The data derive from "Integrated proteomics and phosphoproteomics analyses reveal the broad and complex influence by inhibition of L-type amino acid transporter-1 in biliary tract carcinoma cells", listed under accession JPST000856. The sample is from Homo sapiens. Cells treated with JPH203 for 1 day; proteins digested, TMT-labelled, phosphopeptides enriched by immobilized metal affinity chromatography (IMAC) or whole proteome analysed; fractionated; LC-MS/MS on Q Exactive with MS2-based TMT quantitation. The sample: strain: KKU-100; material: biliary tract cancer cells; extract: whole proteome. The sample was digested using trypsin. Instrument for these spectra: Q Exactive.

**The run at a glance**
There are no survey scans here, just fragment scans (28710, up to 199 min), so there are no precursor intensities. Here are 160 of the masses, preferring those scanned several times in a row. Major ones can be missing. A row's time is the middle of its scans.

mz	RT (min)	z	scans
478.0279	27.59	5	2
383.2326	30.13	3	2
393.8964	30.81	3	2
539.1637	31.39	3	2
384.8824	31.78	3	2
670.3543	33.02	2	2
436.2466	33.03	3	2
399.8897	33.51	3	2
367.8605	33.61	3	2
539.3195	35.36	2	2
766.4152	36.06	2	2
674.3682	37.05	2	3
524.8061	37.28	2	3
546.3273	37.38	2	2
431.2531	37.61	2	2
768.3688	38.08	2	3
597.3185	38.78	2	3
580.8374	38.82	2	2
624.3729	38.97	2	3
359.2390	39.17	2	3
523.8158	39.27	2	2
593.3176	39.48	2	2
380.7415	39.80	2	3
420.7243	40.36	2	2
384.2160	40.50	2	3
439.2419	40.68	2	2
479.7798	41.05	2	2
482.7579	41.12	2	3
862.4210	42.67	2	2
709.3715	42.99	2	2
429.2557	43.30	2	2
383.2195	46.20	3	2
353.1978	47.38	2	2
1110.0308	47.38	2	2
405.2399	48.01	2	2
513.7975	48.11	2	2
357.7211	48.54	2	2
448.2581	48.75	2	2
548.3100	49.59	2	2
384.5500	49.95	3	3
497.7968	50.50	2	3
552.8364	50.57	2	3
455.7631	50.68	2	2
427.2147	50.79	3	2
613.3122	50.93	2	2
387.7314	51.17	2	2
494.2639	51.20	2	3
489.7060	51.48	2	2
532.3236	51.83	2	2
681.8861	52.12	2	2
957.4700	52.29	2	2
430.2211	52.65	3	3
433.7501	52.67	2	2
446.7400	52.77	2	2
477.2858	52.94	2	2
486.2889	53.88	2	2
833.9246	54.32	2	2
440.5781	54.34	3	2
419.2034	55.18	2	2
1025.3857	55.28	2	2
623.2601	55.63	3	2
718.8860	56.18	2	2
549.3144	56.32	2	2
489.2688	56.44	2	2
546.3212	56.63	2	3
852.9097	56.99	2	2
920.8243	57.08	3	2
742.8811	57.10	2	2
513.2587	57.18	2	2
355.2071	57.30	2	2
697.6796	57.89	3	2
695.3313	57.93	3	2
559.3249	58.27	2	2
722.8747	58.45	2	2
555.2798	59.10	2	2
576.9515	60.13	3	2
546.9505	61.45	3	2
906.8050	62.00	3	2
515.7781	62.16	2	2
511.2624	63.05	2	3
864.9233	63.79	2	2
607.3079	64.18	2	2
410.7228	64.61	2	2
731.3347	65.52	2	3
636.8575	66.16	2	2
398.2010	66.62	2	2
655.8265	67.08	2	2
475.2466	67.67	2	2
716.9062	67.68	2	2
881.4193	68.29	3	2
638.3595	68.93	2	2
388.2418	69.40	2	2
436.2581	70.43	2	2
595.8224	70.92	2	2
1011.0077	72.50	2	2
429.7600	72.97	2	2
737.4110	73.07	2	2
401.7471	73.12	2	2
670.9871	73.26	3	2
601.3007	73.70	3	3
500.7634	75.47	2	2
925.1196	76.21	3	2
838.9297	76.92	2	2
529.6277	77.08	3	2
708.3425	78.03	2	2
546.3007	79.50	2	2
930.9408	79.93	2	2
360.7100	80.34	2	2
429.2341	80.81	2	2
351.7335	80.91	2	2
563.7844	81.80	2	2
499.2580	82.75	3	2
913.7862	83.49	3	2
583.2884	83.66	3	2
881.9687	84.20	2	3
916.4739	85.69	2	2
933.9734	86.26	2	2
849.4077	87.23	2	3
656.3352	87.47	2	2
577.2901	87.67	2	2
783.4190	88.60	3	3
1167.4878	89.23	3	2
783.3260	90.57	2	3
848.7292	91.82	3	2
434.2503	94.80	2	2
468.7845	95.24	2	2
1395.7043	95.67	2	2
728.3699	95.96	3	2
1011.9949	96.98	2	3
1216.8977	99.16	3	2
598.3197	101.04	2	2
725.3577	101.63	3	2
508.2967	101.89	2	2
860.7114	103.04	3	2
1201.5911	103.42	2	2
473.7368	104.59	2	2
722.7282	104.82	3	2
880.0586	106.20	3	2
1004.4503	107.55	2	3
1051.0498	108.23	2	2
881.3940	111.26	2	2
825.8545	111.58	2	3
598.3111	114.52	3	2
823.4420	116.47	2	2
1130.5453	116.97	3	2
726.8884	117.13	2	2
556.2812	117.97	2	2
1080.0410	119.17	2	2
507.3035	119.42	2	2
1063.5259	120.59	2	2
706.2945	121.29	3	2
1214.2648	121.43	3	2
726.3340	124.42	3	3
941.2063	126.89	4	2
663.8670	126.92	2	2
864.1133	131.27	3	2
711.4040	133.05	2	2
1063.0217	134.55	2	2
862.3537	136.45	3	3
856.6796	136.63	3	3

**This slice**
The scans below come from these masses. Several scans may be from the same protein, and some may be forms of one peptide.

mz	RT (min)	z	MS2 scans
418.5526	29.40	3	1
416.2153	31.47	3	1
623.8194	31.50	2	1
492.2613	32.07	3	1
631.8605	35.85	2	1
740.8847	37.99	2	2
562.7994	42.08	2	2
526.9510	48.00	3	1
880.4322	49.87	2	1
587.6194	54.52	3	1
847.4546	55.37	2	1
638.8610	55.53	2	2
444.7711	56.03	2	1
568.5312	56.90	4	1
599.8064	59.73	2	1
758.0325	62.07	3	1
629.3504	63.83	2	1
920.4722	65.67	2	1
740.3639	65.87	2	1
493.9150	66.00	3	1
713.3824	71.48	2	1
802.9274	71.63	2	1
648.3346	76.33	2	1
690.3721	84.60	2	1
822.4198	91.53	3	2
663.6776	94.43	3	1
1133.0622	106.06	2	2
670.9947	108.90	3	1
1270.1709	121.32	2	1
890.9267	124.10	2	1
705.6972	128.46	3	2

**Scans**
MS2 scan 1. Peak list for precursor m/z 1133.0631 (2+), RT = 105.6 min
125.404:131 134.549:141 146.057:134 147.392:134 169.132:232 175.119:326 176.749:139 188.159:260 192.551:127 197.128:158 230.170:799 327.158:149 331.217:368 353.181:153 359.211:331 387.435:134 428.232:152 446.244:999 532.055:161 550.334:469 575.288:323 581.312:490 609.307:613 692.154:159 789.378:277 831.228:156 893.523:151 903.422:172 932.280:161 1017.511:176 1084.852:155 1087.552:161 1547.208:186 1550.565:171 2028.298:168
What it could be:
* [TMT6plex]-TDEVDNLAQQEQDVLYR (0.99)
Source protein: E3 ubiquitin-protein ligase Jade-2 (JADE2, Q9NQC1)
Peak labels:
y1	175.119
whole tag	230.170
b1	331.217
b2-18	428.232
b2	446.244
y4	550.334
b3	575.288
b5	789.378
b6	903.422
b8	1087.552

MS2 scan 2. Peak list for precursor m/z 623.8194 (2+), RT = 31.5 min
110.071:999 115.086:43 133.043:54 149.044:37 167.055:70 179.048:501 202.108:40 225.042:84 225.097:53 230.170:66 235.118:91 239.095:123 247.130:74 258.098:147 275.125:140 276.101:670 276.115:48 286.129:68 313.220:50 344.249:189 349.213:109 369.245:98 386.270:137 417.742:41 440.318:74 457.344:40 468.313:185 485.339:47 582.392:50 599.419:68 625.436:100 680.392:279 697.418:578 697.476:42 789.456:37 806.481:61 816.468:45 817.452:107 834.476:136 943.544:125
What it could be:
* [TMT6plex]-RVPDHHPC[Carbamidomethyl] (0.99)
Source protein: T-complex protein 1 subunit beta (CCT2, P78371)
Peak labels:
imm H	110.071
imm C(cam)	133.043
y1	179.048
whole tag	230.170
int(HP)	235.118
int(HH-28)	247.130
int(HH)	275.125
y2	276.101
b4^2	349.213
b1	386.270
b5^2	417.742
a2	457.344
b2-17	468.313
b2	485.339
b3	582.392
b4-17	680.392
b4	697.418
a5	806.481
b5-18	816.468
b5-17	817.452
b5	834.476

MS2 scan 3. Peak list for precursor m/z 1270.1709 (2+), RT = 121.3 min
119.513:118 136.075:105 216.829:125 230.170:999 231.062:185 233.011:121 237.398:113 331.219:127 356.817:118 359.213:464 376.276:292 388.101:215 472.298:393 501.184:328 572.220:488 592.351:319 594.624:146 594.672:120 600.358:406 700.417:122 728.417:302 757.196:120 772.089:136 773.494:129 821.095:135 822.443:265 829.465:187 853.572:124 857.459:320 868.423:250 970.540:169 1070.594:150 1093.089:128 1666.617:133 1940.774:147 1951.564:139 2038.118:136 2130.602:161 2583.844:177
What it could be:
* [TMT6plex]-ELQQELQEYEVVTESEK[TMT6plex] (0.90)
Source protein: Synapse-associated protein 1 (SYAP1, Q96A49)
Peak labels:
imm Y	136.075
whole tag	230.170
a1	331.219
b1	359.213
y1	376.276
b2	472.298
y3	592.351
b3	600.358
a4	700.417
b4	728.417
y5	822.443
a5	829.465
b5	857.459
b6	970.540

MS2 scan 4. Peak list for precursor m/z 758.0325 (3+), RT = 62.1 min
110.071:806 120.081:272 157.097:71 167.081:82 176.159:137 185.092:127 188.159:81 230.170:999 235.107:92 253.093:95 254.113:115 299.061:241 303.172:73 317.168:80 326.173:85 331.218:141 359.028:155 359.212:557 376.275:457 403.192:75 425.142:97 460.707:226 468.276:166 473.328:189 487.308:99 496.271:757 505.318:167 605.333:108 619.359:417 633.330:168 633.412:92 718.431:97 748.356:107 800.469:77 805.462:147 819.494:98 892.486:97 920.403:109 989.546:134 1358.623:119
What it could be:
* [TMT6plex]-EHHN[Deamidated]GN[Deamidated]FTDPSSVNEK[TMT6plex] (0.99)
Source protein: Vacuole membrane protein 1 (VMP1, Q96GC9)
Peak labels:
imm H	110.071
imm F	120.081
int(PS-28)	157.097
int(PS-18)	167.081
int(PS)	185.092
whole tag	230.170
int(HN[Deamidated])	253.093
b3^2	317.168
a1	331.218
b1	359.212
y1	376.275
b5^2	403.192
int(HN[Deamidated]GN[Deamidated])	425.142
b6^2	460.707
a2	468.276
y2-18	487.308
b2	496.271
y2	505.318
a3	605.333
y3	619.359
b3	633.330
y4	718.431
b4	748.356
y5	805.462
y6	892.486
b6	920.403
y7	989.546

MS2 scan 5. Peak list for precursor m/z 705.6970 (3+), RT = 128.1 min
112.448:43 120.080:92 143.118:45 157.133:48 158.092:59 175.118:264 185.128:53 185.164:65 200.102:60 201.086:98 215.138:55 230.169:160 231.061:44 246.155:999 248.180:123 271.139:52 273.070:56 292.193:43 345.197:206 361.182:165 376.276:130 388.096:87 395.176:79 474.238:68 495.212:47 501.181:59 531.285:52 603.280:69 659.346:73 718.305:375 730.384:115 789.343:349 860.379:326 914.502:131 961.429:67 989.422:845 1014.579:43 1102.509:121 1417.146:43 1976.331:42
What it could be:
* [TMT6plex]-N[Deamidated]EEDAAELVALAQAVN[Deamidated]AR (0.99)
Source protein: Ubiquitin-like modifier-activating enzyme 1 (UBA1, P22314)
Peak labels:
int(AL-28)	157.133
y1-17	158.092
y1	175.118
int(AL)	185.128
int(AQ)	200.102
int(AE)	201.086
whole tag	230.169
y2	246.155
int(AQA)	271.139
b1	345.197
y3	361.182
b2	474.238
y5	531.285
b3	603.280
y6	659.346
b4	718.305
y7	730.384
b5	789.343
b6	860.379
y9	914.502
a7	961.429
b7	989.422
b8	1102.509

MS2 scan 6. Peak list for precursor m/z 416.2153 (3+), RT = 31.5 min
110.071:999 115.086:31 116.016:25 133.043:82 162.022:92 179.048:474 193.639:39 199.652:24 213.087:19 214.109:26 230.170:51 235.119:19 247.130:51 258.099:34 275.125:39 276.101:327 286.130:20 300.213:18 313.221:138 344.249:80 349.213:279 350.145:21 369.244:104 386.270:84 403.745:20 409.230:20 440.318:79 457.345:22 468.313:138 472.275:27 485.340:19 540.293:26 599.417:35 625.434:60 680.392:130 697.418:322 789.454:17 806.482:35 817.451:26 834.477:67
Same neutral mass as scan 2, in a different charge state and at about the same time. The peaks in common include that scan's b1, b2, b4, b4^2, b5, y1 and y2.
What it could be:
* [TMT6plex]-RVPDHHPC[Carbamidomethyl] (0.99)
Source protein: T-complex protein 1 subunit beta (CCT2, P78371)
Peak labels:
imm H	110.071
imm C(cam)	133.043
y1	179.048
b1^2	193.639
int(PD)	213.087
whole tag	230.170
int(HP)	235.119
int(HH-28)	247.130
int(HH)	275.125
y2	276.101
b4^2	349.213
int(PDH)	350.145
b1	386.270
b5-17^2	409.230
a2	457.345
b2-17	468.313
b2	485.340
b4-17	680.392
b4	697.418
a5	806.482
b5-17	817.451
b5	834.477

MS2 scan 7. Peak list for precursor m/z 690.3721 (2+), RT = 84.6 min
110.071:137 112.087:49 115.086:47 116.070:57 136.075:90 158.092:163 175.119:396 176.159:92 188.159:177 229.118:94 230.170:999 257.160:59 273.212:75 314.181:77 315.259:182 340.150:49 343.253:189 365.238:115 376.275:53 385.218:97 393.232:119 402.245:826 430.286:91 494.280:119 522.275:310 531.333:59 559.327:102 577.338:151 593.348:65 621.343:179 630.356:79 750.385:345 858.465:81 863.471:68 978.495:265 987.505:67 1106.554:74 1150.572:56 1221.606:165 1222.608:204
What it could be:
* [TMT6plex]-YEVELDAGVR (0.99)
Source protein: Solute carrier organic anion transporter family member 4A1 (SLCO4A1, Q96BD0)
Peak labels:
imm R-17	112.087
imm Y	136.075
y1-17	158.092
y1	175.119
int(EV)	229.118
whole tag	230.170
y2-17	257.160
y3-17	314.181
a1	365.238
y4-17	385.218
b1	393.232
y4	402.245
a2	494.280
b2	522.275
a3	593.348
b3	621.343
y6	630.356
b4	750.385
y8	858.465
b5	863.471
b6	978.495
y9	987.505
b8	1106.554

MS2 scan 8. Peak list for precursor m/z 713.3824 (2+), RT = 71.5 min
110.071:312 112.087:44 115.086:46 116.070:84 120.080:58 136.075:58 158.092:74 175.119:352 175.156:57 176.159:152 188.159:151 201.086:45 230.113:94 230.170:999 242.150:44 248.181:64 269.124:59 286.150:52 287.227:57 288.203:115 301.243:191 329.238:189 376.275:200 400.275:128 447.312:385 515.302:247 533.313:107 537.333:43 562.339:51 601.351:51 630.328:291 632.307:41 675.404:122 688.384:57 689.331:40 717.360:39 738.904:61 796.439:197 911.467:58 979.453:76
What it could be:
* [TMT6plex]-VADN[Deamidated]SFDAK[TMT6plex] (0.99)
Source protein: Nucleolar and coiled-body phosphoprotein 1 (NOLC1, Q14978)
Peak labels:
imm F	120.080
whole tag	230.170
a1	301.243
b1	329.238
y1	376.275
b2	400.275
y2	447.312
b3	515.302
y3	562.339
b4	630.328
b5	717.360
y5	796.439
y6	911.467
b7	979.453

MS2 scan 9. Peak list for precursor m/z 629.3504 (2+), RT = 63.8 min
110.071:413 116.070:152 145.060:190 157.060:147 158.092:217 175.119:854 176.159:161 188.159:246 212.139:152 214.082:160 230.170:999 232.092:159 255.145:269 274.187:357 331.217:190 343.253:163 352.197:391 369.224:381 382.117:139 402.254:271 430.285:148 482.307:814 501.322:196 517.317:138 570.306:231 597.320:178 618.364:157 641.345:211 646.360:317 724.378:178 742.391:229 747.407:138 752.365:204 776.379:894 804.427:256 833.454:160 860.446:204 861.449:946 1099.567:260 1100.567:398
What it could be:
* [TMT6plex]-GGPEATLEVR (0.85)
* [TMT6plex]-TAVC[Carbamidomethyl]DIPPR (0.05)
Another sequence also explains some of the peaks.
Source protein: Multidrug and toxin extrusion protein 1 (SLC47A1, Q96FL8)
Peak labels (best match):
y1-17	158.092
y1	175.119
whole tag	230.170
y2	274.187
b4	570.306
b5	641.345
b6-18	724.378
b6	742.391

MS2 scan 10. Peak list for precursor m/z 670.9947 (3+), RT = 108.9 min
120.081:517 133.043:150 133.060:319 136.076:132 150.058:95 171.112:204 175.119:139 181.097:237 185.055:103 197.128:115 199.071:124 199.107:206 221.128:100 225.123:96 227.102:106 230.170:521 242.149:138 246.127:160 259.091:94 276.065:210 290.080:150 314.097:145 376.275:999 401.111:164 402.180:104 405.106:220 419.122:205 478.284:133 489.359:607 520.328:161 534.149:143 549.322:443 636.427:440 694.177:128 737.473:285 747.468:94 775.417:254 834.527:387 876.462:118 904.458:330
What it could be:
* DC[Carbamidomethyl]EEC[Carbamidomethyl]IQLEPTFIK[TMT6plex] (0.99)
Source protein: Stress-induced-phosphoprotein 1 (STIP1, P31948)
Peak labels:
imm F	120.081
imm C(cam)	133.043
int(PT-28)	171.112
int(PT-18)	181.097
int(PT)	199.107
int(EP)	227.102
whole tag	230.170
int(IQ)	242.149
int(EE)	259.091
b2	276.065
int(C[Carbamidomethyl]E)	290.080
y1	376.275
int(C[Carbamidomethyl]EE-18)	401.111
int(C[Carbamidomethyl]IQ)	402.180
b3	405.106
int(C[Carbamidomethyl]EE)	419.122
y2	489.359
b4	534.149
y3	636.427
b5	694.177
y4	737.473
y5	834.527

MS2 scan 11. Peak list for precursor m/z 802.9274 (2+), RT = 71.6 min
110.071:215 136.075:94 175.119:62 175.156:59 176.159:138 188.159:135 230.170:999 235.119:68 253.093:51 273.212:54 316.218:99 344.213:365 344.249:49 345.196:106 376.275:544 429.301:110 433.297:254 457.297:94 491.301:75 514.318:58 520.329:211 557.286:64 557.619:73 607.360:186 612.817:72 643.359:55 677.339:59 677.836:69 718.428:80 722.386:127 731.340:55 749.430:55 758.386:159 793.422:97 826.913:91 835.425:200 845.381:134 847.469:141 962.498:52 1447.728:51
What it could be:
* [TMT6plex]-NIGEN[Deamidated]EGGIDK[TMT6plex] (0.99)
Source protein: 1,4-alpha-glucan-branching enzyme (GBE1, Q04446)
Peak labels:
whole tag	230.170
a1	316.218
b1	344.213
y1	376.275
a2	429.301
b2	457.297
y2	491.301
b3	514.318
b4	643.359
y5	718.428
b5	758.386
y6	847.469
y7	962.498

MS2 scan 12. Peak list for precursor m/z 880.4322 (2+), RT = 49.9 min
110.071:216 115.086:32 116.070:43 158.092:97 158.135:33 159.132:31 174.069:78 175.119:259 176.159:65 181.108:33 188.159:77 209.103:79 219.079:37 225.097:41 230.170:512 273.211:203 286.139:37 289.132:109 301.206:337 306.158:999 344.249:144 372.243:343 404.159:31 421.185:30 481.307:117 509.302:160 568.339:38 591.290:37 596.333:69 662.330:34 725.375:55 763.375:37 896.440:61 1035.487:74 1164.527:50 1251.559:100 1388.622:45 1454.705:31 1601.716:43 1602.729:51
What it could be:
* [TMT6plex]-AAHSEGNTTAGLDMR (0.99)
Source protein: T-complex protein 1 subunit beta (CCT2, P78371)
Peak labels:
imm H	110.071
y1-17	158.092
y1	175.119
int(AH-28)	181.108
int(AH)	209.103
int(HS)	225.097
whole tag	230.170
a1	273.211
int(GLD)	286.139
y2-17	289.132
b1	301.206
y2	306.158
a2	344.249
b2	372.243
y3-17	404.159
y3	421.185
a3	481.307
b3	509.302
a4	568.339
y5	591.290
b4	596.333
y6	662.330
b5	725.375
y7	763.375
b7	896.440
y10	1035.487
y11	1164.527
y12	1251.559
y13	1388.622
b13	1454.705

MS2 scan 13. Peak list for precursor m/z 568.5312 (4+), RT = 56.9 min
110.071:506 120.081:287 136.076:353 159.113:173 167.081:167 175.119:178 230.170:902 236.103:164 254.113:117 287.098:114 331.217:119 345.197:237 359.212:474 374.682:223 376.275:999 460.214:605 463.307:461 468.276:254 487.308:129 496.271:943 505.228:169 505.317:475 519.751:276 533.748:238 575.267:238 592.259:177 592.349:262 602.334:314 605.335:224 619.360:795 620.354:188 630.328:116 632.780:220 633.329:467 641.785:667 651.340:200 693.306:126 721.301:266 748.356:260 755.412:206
Compared with scan 4, the neutral mass is about 0.98 Da lighter. The peaks in common include scan 4's b1, b2, b3, b4, y1, y2 and y3. Moved by the same mass, divided by the ion's charge: scan 4's b6^2 to 460.214.
What it could be:
* [TMT6plex]-EHHN[Deamidated]GNFTDPSSVNEK[TMT6plex] (0.98)
Source protein: Vacuole membrane protein 1 (VMP1, Q96GC9)
Peak labels:
imm H	110.071
imm F	120.081
whole tag	230.170
int(N[Deamidated]GN)	287.098
a1	331.217
b1	359.212
b4^2	374.682
y1	376.275
b6^2	460.214
a2	468.276
y2-18	487.308
b2	496.271
y2	505.317
b7^2	533.748
b8-18^2	575.267
y3-17	602.334
a3	605.335
y3	619.360
b9-18^2	632.780
b3	633.329
b9^2	641.785
b4	748.356

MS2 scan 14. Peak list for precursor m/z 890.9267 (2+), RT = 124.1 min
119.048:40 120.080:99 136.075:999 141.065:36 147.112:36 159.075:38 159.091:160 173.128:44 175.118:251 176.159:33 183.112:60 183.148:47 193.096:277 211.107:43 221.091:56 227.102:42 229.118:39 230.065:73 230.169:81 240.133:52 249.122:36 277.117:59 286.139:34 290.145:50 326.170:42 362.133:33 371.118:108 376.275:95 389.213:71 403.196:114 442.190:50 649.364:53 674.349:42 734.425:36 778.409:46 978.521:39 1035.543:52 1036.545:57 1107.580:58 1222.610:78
What it could be: no confident match

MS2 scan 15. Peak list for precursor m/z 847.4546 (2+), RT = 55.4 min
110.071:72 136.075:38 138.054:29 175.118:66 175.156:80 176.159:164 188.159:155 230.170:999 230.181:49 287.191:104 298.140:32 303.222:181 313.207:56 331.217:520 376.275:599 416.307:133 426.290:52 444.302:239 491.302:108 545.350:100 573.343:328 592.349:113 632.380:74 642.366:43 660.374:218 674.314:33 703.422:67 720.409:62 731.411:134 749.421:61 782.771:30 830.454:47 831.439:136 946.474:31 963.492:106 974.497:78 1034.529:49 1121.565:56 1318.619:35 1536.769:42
What it could be:
* [TMT6plex]-TIESAN[Deamidated]QQTDK[TMT6plex] (0.95)
Source protein: Signal recognition particle subunit SRP72 (SRP72, O76094)
Peak labels:
whole tag	230.170
a1	303.222
b1	331.217
y1	376.275
a2	416.307
b2-18	426.290
b2	444.302
y2	491.302
a3	545.350
b3	573.343
y3	592.349
a4	632.380
b4-18	642.366
b4	660.374
a5	703.422
y4	720.409
b5	731.411
y5-18	830.454
y5-17	831.439
y6-17	946.474
y6	963.492
b7	974.497
y7	1034.529
y8	1121.565
b10	1318.619

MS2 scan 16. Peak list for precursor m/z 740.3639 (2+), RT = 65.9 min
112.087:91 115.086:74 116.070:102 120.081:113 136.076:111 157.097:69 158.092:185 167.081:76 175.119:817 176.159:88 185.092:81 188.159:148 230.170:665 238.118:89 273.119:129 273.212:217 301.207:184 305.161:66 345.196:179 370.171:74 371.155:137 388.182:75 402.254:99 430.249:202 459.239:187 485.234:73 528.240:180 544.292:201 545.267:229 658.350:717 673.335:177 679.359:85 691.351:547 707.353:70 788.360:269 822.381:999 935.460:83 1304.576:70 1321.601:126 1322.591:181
What it could be:
* [TMT6plex]-AENYDIPSADR (0.90)
Source protein: Ubiquitin-like modifier-activating enzyme 1 (UBA1, P22314)
Peak labels:
imm R-17	112.087
imm Y	136.076
int(PS-28)	157.097
y1-17	158.092
int(PS-18)	167.081
y1	175.119
int(PS)	185.092
whole tag	230.170
y2-17	273.119
a1	273.212
b1	301.207
int(PSAD)	371.155
a2	402.254
b2	430.249
y5-17	528.240
b3	544.292
y5	545.267
y6	658.350
a4	679.359
b4	707.353
b5	822.381
b6	935.460

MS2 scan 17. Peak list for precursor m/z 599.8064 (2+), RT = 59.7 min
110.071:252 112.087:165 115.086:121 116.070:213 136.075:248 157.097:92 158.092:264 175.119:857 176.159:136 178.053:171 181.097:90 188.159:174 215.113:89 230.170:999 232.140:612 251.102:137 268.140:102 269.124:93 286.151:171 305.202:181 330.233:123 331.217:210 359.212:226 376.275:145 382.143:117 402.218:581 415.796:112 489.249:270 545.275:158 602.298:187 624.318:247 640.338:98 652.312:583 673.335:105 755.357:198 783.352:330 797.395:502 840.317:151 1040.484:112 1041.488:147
What it could be:
* [TMT6plex]-GN[Deamidated]SYMIQR (0.99)
Source protein: Integrin alpha-3 (ITGA3, P26006)
Peak labels:
imm R-17	112.087
imm Y	136.075
y1-17	158.092
y1	175.119
whole tag	230.170
y2-17	286.151
int(SYM)	382.143
b2	402.218
b3	489.249
a4	624.318
b4	652.312
a5	755.357
b5	783.352
y6	797.395

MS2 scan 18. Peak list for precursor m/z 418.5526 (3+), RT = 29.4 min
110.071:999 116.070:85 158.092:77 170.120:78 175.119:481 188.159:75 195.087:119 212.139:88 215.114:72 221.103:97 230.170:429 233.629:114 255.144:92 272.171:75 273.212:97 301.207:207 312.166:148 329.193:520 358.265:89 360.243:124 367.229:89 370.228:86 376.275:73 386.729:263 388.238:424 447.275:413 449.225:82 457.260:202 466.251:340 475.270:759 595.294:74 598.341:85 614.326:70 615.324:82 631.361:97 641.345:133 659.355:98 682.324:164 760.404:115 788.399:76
What it could be:
* [TMT6plex]-ASSPSEHGPR (0.99)
Source protein: Three-prime repair exonuclease 1 (TREX1, Q9NSU2)
Peak labels:
imm H	110.071
y1-17	158.092
y1	175.119
int(HG)	195.087
whole tag	230.170
y4^2	233.629
y2-17	255.144
y2	272.171
a1	273.212
b1	301.207
y3-17	312.166
y3	329.193
a2	360.243
b2-18	370.228
b2	388.238
a3	447.275
y4-17	449.225
b3-18	457.260
y4	466.251
b3	475.270
y5	595.294
a5	631.361
b5-18	641.345
b5	659.355
y6	682.324
a6	760.404
b6	788.399

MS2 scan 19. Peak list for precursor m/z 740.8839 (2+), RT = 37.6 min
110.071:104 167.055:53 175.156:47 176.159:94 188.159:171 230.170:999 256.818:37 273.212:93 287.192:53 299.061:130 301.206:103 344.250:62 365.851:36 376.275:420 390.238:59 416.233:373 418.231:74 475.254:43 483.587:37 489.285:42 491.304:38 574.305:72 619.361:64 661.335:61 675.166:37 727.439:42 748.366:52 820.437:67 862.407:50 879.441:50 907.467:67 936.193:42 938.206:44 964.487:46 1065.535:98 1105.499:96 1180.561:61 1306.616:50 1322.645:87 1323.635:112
What it could be:
* [TMT6plex]-ADTGSSNQDK[TMT6plex] (0.99)
Source protein: BRCA1-A complex subunit Abraxas 1 (ABRAXAS1, Q6UWZ7)
Peak labels:
whole tag	230.170
a1	273.212
b1	301.206
y1	376.275
b2	416.233
a3	489.285
y2	491.304
b4	574.305
y3	619.361
b5	661.335
b6	748.366
y5	820.437
b7	862.407
y6	907.467
y7	964.487
y8	1065.535
b9	1105.499
y9	1180.561

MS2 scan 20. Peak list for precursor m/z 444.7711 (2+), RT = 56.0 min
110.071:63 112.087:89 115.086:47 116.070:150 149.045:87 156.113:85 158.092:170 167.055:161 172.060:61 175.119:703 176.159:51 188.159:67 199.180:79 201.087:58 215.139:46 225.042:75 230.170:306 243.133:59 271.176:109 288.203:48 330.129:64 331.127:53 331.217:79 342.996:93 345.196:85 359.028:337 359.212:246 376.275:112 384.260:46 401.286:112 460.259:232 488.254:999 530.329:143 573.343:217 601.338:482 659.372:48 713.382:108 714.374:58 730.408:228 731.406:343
What it could be: no confident match

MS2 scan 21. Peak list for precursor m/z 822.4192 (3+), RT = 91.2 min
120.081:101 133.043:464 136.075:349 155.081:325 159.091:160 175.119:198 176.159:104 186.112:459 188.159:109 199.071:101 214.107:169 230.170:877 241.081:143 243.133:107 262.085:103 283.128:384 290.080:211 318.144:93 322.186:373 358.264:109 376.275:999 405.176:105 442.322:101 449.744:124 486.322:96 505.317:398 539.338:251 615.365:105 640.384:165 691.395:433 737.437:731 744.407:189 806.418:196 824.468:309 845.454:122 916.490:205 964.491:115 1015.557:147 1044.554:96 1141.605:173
What it could be:
* K[TMT6plex]QEETAVLEEDSADWEK[TMT6plex] (0.90)
* [TMT6plex]-KQEETAVLEEDSADWEK[TMT6plex] (0.05)
The fragments leave the site open.
Source protein: Synapse-associated protein 1 (SYAP1, Q96A49)
Peak labels (best match):
imm W	159.091
whole tag	230.170
y1-18	358.264
y1	376.275
b6-18^2	449.744
b2	486.322
y2	505.317
b3	615.365
y3	691.395
b4	744.407
y4	806.418
b5	845.454
b6	916.490
y6	964.491
b7	1015.557

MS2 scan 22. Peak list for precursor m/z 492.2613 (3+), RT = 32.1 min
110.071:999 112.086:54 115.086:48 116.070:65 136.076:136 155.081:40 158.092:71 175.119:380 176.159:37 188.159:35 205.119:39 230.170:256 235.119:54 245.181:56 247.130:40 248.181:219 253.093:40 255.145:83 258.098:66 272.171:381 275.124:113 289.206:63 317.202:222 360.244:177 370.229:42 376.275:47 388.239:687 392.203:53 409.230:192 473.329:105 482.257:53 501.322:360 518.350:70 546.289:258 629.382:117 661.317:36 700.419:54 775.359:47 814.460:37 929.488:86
What it could be:
* [TMT6plex]-SAIQANDHHPR (0.99)
Source protein: Cationic amino acid transporter 2 (SLC7A2, P52569)
Peak labels:
imm H	110.071
imm R-17	112.086
y1-17	158.092
y1	175.119
y3^2	205.119
whole tag	230.170
int(HP)	235.119
int(HH-28)	247.130
int(DH)	253.093
y2-17	255.145
y2	272.171
int(HH)	275.124
a1	289.206
b1	317.202
a2	360.244
b2-18	370.229
b2	388.239
y3-17	392.203
y3	409.230
a3	473.329
b3	501.322
y4	546.289
b4	629.382
y5	661.317
b5	700.419
y6	775.359
b6	814.460
b7	929.488

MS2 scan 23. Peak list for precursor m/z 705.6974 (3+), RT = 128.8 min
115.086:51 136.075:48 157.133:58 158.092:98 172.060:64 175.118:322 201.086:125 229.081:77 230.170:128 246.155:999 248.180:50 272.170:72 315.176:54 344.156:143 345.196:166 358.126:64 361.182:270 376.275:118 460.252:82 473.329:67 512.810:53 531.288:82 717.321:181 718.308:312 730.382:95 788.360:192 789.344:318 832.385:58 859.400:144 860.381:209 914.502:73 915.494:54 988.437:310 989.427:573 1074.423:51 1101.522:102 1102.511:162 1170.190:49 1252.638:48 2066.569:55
The same precursor as scan 5. Shared peaks include that scan's b7, b8, y1, y2, y3, y5, y7 and y9.
What it could be:
* [TMT6plex]-N[Deamidated]EEDAAELVALAQAVN[Deamidated]AR (0.99)
Source protein: Ubiquitin-like modifier-activating enzyme 1 (UBA1, P22314)
Peak labels:
y1-17	158.092
y1	175.118
int(AE)	201.086
whole tag	230.170
y2	246.155
y3-17	344.156
b1	345.196
y3	361.182
y4	460.252
y5	531.288
b4	718.308
y7	730.382
b5	789.344
a6	832.385
b6	860.381
y9	914.502
b7	989.427
b8	1102.511

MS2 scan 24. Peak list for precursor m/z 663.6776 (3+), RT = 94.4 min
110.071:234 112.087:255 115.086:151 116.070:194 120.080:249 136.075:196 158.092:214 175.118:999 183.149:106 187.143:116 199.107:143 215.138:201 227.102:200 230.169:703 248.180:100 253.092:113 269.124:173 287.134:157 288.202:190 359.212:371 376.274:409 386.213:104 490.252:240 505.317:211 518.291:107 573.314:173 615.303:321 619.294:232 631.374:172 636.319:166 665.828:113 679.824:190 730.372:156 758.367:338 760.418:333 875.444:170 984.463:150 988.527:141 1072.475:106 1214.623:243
What it could be:
* [TMT6plex]-EMERPELDELTLER (0.99)
Source protein: E3 ubiquitin-protein ligase Jade-2 (JADE2, Q9NQC1)
Peak labels:
imm R-17	112.087
y1-17	158.092
y1	175.118
int(LT-28)	187.143
int(PE-28)	199.107
int(LT)	215.138
int(PE)	227.102
whole tag	230.169
y2-17	287.134
b1	359.212
b2	490.252
y4	518.291
b8^2	615.303
b3	619.294
y5	631.374
b9^2	679.824
b4-17	758.367
y6	760.418
y7	875.444
b6-17	984.463
y8	988.527
y10	1214.623

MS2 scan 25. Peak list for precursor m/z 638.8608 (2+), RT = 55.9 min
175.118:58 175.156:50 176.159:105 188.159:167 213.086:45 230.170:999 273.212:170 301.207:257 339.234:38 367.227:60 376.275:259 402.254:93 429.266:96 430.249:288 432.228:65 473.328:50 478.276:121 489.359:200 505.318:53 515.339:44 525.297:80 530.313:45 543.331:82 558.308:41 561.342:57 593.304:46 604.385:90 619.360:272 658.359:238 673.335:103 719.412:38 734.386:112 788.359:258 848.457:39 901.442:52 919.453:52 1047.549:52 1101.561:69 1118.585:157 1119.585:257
What it could be:
* [TMT6plex]-AQEDDLK[TMT6plex] (0.99)
Source protein: Transmembrane protein 87A (TMEM87A, Q8NBN3)
Peak labels:
whole tag	230.170
a1	273.212
b1	301.207
y1	376.275
b2	429.266
y2	489.359
a3	530.313
b3	558.308
y3	604.385
b4	673.335
y4	719.412
b5	788.359
y5	848.457
b6	901.442

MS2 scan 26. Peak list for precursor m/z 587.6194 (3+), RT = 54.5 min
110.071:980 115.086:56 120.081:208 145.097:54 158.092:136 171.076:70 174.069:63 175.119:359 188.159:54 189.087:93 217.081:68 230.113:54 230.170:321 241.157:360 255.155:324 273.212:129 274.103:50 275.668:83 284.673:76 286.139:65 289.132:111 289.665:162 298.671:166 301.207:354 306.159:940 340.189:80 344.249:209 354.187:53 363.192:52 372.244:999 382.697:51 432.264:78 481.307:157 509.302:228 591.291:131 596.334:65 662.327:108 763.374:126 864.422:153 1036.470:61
Against scan 12, the neutral mass is about 0.99 Da heavier. Recurring here: that scan's b2, b3, b4, y1, y2, y5, y6 and y7. Shifted by that mass: that scan's y10 to 1036.470.
What it could be:
* [TMT6plex]-AAHSEGN[Deamidated]TTAGLDMR (0.98)
Source protein: T-complex protein 1 subunit beta (CCT2, P78371)
Peak labels:
imm H	110.071
y1-17	158.092
y1	175.119
int(SE-28)	189.087
int(SE)	217.081
int(TAG)	230.113
whole tag	230.170
b3^2	255.155
a1	273.212
int(SEG)	274.103
int(GLD)	286.139
y2-17	289.132
b4-18^2	289.665
b4^2	298.671
b1	301.207
y2	306.159
a2	344.249
b5-18^2	354.187
b5^2	363.192
b2	372.244
b6-18^2	382.697
a3	481.307
b3	509.302
y5	591.291
b4	596.334
y6	662.327
y7	763.374
y8	864.422
y10	1036.470

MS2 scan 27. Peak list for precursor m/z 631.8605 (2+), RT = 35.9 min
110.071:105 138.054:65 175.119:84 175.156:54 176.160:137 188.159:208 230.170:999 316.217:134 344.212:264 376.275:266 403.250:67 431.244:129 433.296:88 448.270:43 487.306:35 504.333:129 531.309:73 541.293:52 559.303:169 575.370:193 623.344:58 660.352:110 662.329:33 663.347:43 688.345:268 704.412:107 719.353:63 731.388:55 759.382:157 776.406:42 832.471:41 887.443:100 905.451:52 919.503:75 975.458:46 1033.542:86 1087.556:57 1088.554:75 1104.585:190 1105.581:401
What it could be:
* [TMT6plex]-NSQEAQK[TMT6plex] (0.99)
Source protein: Glomulin (GLMN, Q92990)
Peak labels:
whole tag	230.170
a1	316.217
b1	344.212
y1	376.275
a2	403.250
b2	431.244
y2-17	487.306
y2	504.333
a3	531.309
b3-18	541.293
b3	559.303
y3	575.370
precursor-17^2	623.344
a4	660.352
b4	688.345
y4	704.412
a5	731.388
b5	759.382
y5	832.471
b6	887.443
y6	919.503

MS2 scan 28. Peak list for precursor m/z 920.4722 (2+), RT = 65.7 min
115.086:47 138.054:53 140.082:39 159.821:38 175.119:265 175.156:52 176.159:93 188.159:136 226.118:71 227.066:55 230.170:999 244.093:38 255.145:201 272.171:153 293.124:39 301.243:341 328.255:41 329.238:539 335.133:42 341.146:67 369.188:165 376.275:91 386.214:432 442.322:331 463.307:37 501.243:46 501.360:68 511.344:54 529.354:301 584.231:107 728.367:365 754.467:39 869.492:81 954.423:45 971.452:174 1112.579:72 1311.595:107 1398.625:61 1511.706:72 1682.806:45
What it could be:
* [TMT6plex]-VLSPQDQDVQDNPR (0.99)
Source protein: 12S rRNA N(4)-cytidine methyltransferase METTL15 (METTL15, A6NJ78)
Peak labels:
y1	175.119
int(PQ)	226.118
whole tag	230.170
int(QD)	244.093
y2-17	255.145
y2	272.171
a1	301.243
b1	329.238
int(PQD)	341.146
y3-17	369.188
y3	386.214
b2	442.322
y4	501.243
a3	501.360
b3-18	511.344
b3	529.354
int(PQDQD)	584.231
y6	728.367
b5	754.467
b6	869.492
y8-17	954.423
y8	971.452
b8	1112.579
y11	1311.595
y12	1398.625
y13	1511.706

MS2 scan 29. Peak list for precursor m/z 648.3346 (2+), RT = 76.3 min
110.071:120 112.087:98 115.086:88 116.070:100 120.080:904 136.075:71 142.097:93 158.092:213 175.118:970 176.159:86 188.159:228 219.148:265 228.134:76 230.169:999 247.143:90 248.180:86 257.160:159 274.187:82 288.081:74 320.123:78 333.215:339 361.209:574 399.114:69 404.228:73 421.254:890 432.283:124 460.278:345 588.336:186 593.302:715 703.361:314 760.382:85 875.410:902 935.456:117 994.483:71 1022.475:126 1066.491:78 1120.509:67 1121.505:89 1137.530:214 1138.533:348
What it could be:
* [TMT6plex]-MVQDGDFVR (0.99)
Source protein: Peptidyl-prolyl cis-trans isomerase FKBP10 (FKBP10, Q96AY3)
Peak labels:
imm R-17	112.087
imm F	120.080
y1-17	158.092
y1	175.118
int(FV-28)	219.148
int(VQ)	228.134
whole tag	230.169
int(FV)	247.143
y2-17	257.160
y2	274.187
int(DGD)	288.081
int(GDF)	320.123
a1	333.215
b1	361.209
y3-17	404.228
y3	421.254
a2	432.283
b2	460.278
b3	588.336
y5	593.302
b4	703.361
b5	760.382
b6	875.410
y8	935.456
a7	994.483
b7	1022.475

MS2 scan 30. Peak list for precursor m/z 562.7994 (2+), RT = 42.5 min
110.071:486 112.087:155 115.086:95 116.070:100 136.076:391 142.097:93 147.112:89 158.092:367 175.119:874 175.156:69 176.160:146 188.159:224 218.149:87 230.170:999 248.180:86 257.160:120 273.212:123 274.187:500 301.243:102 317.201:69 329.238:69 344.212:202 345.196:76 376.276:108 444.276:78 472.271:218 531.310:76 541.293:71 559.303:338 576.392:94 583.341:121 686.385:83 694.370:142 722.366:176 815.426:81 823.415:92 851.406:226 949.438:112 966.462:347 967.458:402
What it could be:
* [TMT6plex]-NQSYEVR (0.99)
Source protein: Probable ATP-dependent RNA helicase DDX60-like (DDX60L, Q5H9U9)
Peak labels:
imm R-17	112.087
imm Y	136.076
y1-17	158.092
y1	175.119
whole tag	230.170
y2-17	257.160
y2	274.187
b1	344.212
a2	444.276
b2	472.271
a3	531.310
b3-18	541.293
b3	559.303
a4	694.370
b4	722.366
a5	823.415
b5	851.406

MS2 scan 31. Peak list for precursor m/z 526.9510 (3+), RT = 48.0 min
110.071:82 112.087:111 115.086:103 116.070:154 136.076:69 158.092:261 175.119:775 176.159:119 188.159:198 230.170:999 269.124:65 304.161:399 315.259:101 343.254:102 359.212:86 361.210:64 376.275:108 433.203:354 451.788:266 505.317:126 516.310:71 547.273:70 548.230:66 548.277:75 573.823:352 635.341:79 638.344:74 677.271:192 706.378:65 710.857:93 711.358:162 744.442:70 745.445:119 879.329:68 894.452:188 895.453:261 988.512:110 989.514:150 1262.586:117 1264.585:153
What it could be:
* [TMT6plex]-LK[TMT6plex]SDEDEER (0.99)
Source protein: Peptidyl-prolyl cis-trans isomerase FKBP10 (FKBP10, Q96AY3)
Peak labels:
imm R-17	112.087
y1-17	158.092
y1	175.119
whole tag	230.170
y2	304.161
a1	315.259
b1	343.254
y3	433.203
b4^2	451.788
b5^2	516.310
y4	548.230
b6^2	573.823
b7^2	638.344
y5	677.271
y7	879.329

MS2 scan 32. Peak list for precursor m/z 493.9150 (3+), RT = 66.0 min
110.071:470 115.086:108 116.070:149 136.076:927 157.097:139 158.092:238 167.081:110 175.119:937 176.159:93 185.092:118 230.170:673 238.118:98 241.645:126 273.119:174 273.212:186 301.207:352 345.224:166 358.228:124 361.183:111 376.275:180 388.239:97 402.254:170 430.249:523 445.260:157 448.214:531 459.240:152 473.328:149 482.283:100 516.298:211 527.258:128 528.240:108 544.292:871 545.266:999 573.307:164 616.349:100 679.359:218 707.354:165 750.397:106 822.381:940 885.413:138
Same neutral mass as scan 16, in a different charge state and at about the same time. The peaks in common include scan 16's b1, b2, b3, b4, b5, y1 and y5.
What it could be:
* [TMT6plex]-AENYDIPSADR (0.99)
Source protein: Ubiquitin-like modifier-activating enzyme 1 (UBA1, P22314)
Peak labels:
imm Y	136.076
int(PS-28)	157.097
y1-17	158.092
int(PS-18)	167.081
y1	175.119
int(PS)	185.092
whole tag	230.170
y2-17	273.119
a1	273.212
b1	301.207
y3	361.183
a2	402.254
b2	430.249
y4	448.214
a3	516.298
y5-17	528.240
b3	544.292
y5	545.266
a4	679.359
b4	707.354
b5	822.381

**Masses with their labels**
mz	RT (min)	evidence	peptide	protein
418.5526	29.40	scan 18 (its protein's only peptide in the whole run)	[TMT6plex]-ASSPSEHGPR	TREX1 (rests on one peptide)
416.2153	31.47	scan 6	[TMT6plex]-RVPDHHPC[Carbamidomethyl]	CCT2
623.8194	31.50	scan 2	[TMT6plex]-RVPDHHPC[Carbamidomethyl]	CCT2
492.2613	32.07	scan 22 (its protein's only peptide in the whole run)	[TMT6plex]-SAIQANDHHPR	SLC7A2 (rests on one peptide)
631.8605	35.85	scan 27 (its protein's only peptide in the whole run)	[TMT6plex]-NSQEAQK[TMT6plex]	GLMN (rests on one peptide)
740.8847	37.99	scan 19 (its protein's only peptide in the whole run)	[TMT6plex]-ADTGSSNQDK[TMT6plex]	ABRAXAS1 (rests on one peptide)
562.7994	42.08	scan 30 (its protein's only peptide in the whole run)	[TMT6plex]-NQSYEVR	DDX60L (rests on one peptide)
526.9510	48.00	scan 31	[TMT6plex]-LK[TMT6plex]SDEDEER	FKBP10
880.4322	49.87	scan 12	[TMT6plex]-AAHSEGNTTAGLDMR	CCT2
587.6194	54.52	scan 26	[TMT6plex]-AAHSEGN[Deamidated]TTAGLDMR	CCT2
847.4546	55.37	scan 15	[TMT6plex]-TIESAN[Deamidated]QQTDK[TMT6plex]	SRP72
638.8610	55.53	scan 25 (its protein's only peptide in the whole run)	[TMT6plex]-AQEDDLK[TMT6plex]	TMEM87A (rests on one peptide)
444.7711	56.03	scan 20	unknown	-
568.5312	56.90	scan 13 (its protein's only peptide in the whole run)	[TMT6plex]-EHHN[Deamidated]GNFTDPSSVNEK[TMT6plex]	VMP1 (rests on one peptide)
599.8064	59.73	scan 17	[TMT6plex]-GN[Deamidated]SYMIQR	ITGA3
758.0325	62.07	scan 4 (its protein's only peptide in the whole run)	[TMT6plex]-EHHN[Deamidated]GN[Deamidated]FTDPSSVNEK[TMT6plex]	VMP1 (rests on one peptide)
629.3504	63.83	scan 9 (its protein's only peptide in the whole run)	[TMT6plex]-GGPEATLEVR	SLC47A1 (rests on one peptide)
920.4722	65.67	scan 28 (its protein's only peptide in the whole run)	[TMT6plex]-VLSPQDQDVQDNPR	METTL15 (rests on one peptide)
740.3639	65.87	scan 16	[TMT6plex]-AENYDIPSADR	UBA1
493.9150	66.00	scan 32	[TMT6plex]-AENYDIPSADR	UBA1
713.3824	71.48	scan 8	[TMT6plex]-VADN[Deamidated]SFDAK[TMT6plex]	NOLC1
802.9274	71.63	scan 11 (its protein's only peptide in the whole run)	[TMT6plex]-NIGEN[Deamidated]EGGIDK[TMT6plex]	GBE1 (rests on one peptide)
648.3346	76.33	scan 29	[TMT6plex]-MVQDGDFVR	FKBP10
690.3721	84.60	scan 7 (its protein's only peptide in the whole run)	[TMT6plex]-YEVELDAGVR	SLCO4A1 (rests on one peptide)
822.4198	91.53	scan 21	K[TMT6plex]QEETAVLEEDSADWEK[TMT6plex] (site uncertain)	SYAP1
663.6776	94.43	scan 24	[TMT6plex]-EMERPELDELTLER	JADE2
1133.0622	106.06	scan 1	[TMT6plex]-TDEVDNLAQQEQDVLYR	JADE2
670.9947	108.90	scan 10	DC[Carbamidomethyl]EEC[Carbamidomethyl]IQLEPTFIK[TMT6plex]	STIP1
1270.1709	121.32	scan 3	[TMT6plex]-ELQQELQEYEVVTESEK[TMT6plex]	SYAP1
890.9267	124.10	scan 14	unknown	-
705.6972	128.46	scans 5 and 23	[TMT6plex]-N[Deamidated]EEDAAELVALAQAVN[Deamidated]AR	UBA1

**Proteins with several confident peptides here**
- Scans 1 and 24: 2 peptides of E3 ubiquitin-protein ligase Jade-2 (JADE2, Q9NQC1). These scans cover residues 156-169 and 448-464 of its 790 residues.
- Scans 2, 6, 12 and 26: 2 peptides of T-complex protein 1 subunit beta (CCT2, P78371). These scans cover residues 467-481 and 528-535 of its 535 residues.
- Scans 3 and 21: 2 peptides of Synapse-associated protein 1 (SYAP1, Q96A49). These scans cover residues 302-335 of its 352 residues.
- Scans 5, 16, 23 and 32: 2 peptides of Ubiquitin-like modifier-activating enzyme 1 (UBA1, P22314). These scans cover residues 351-368 and 870-880 of its 1058 residues.
- Scans 29 and 31: 2 peptides of Peptidyl-prolyl cis-trans isomerase FKBP10 (FKBP10, Q96AY3). These scans cover residues 170-178 and 569-577 of its 582 residues.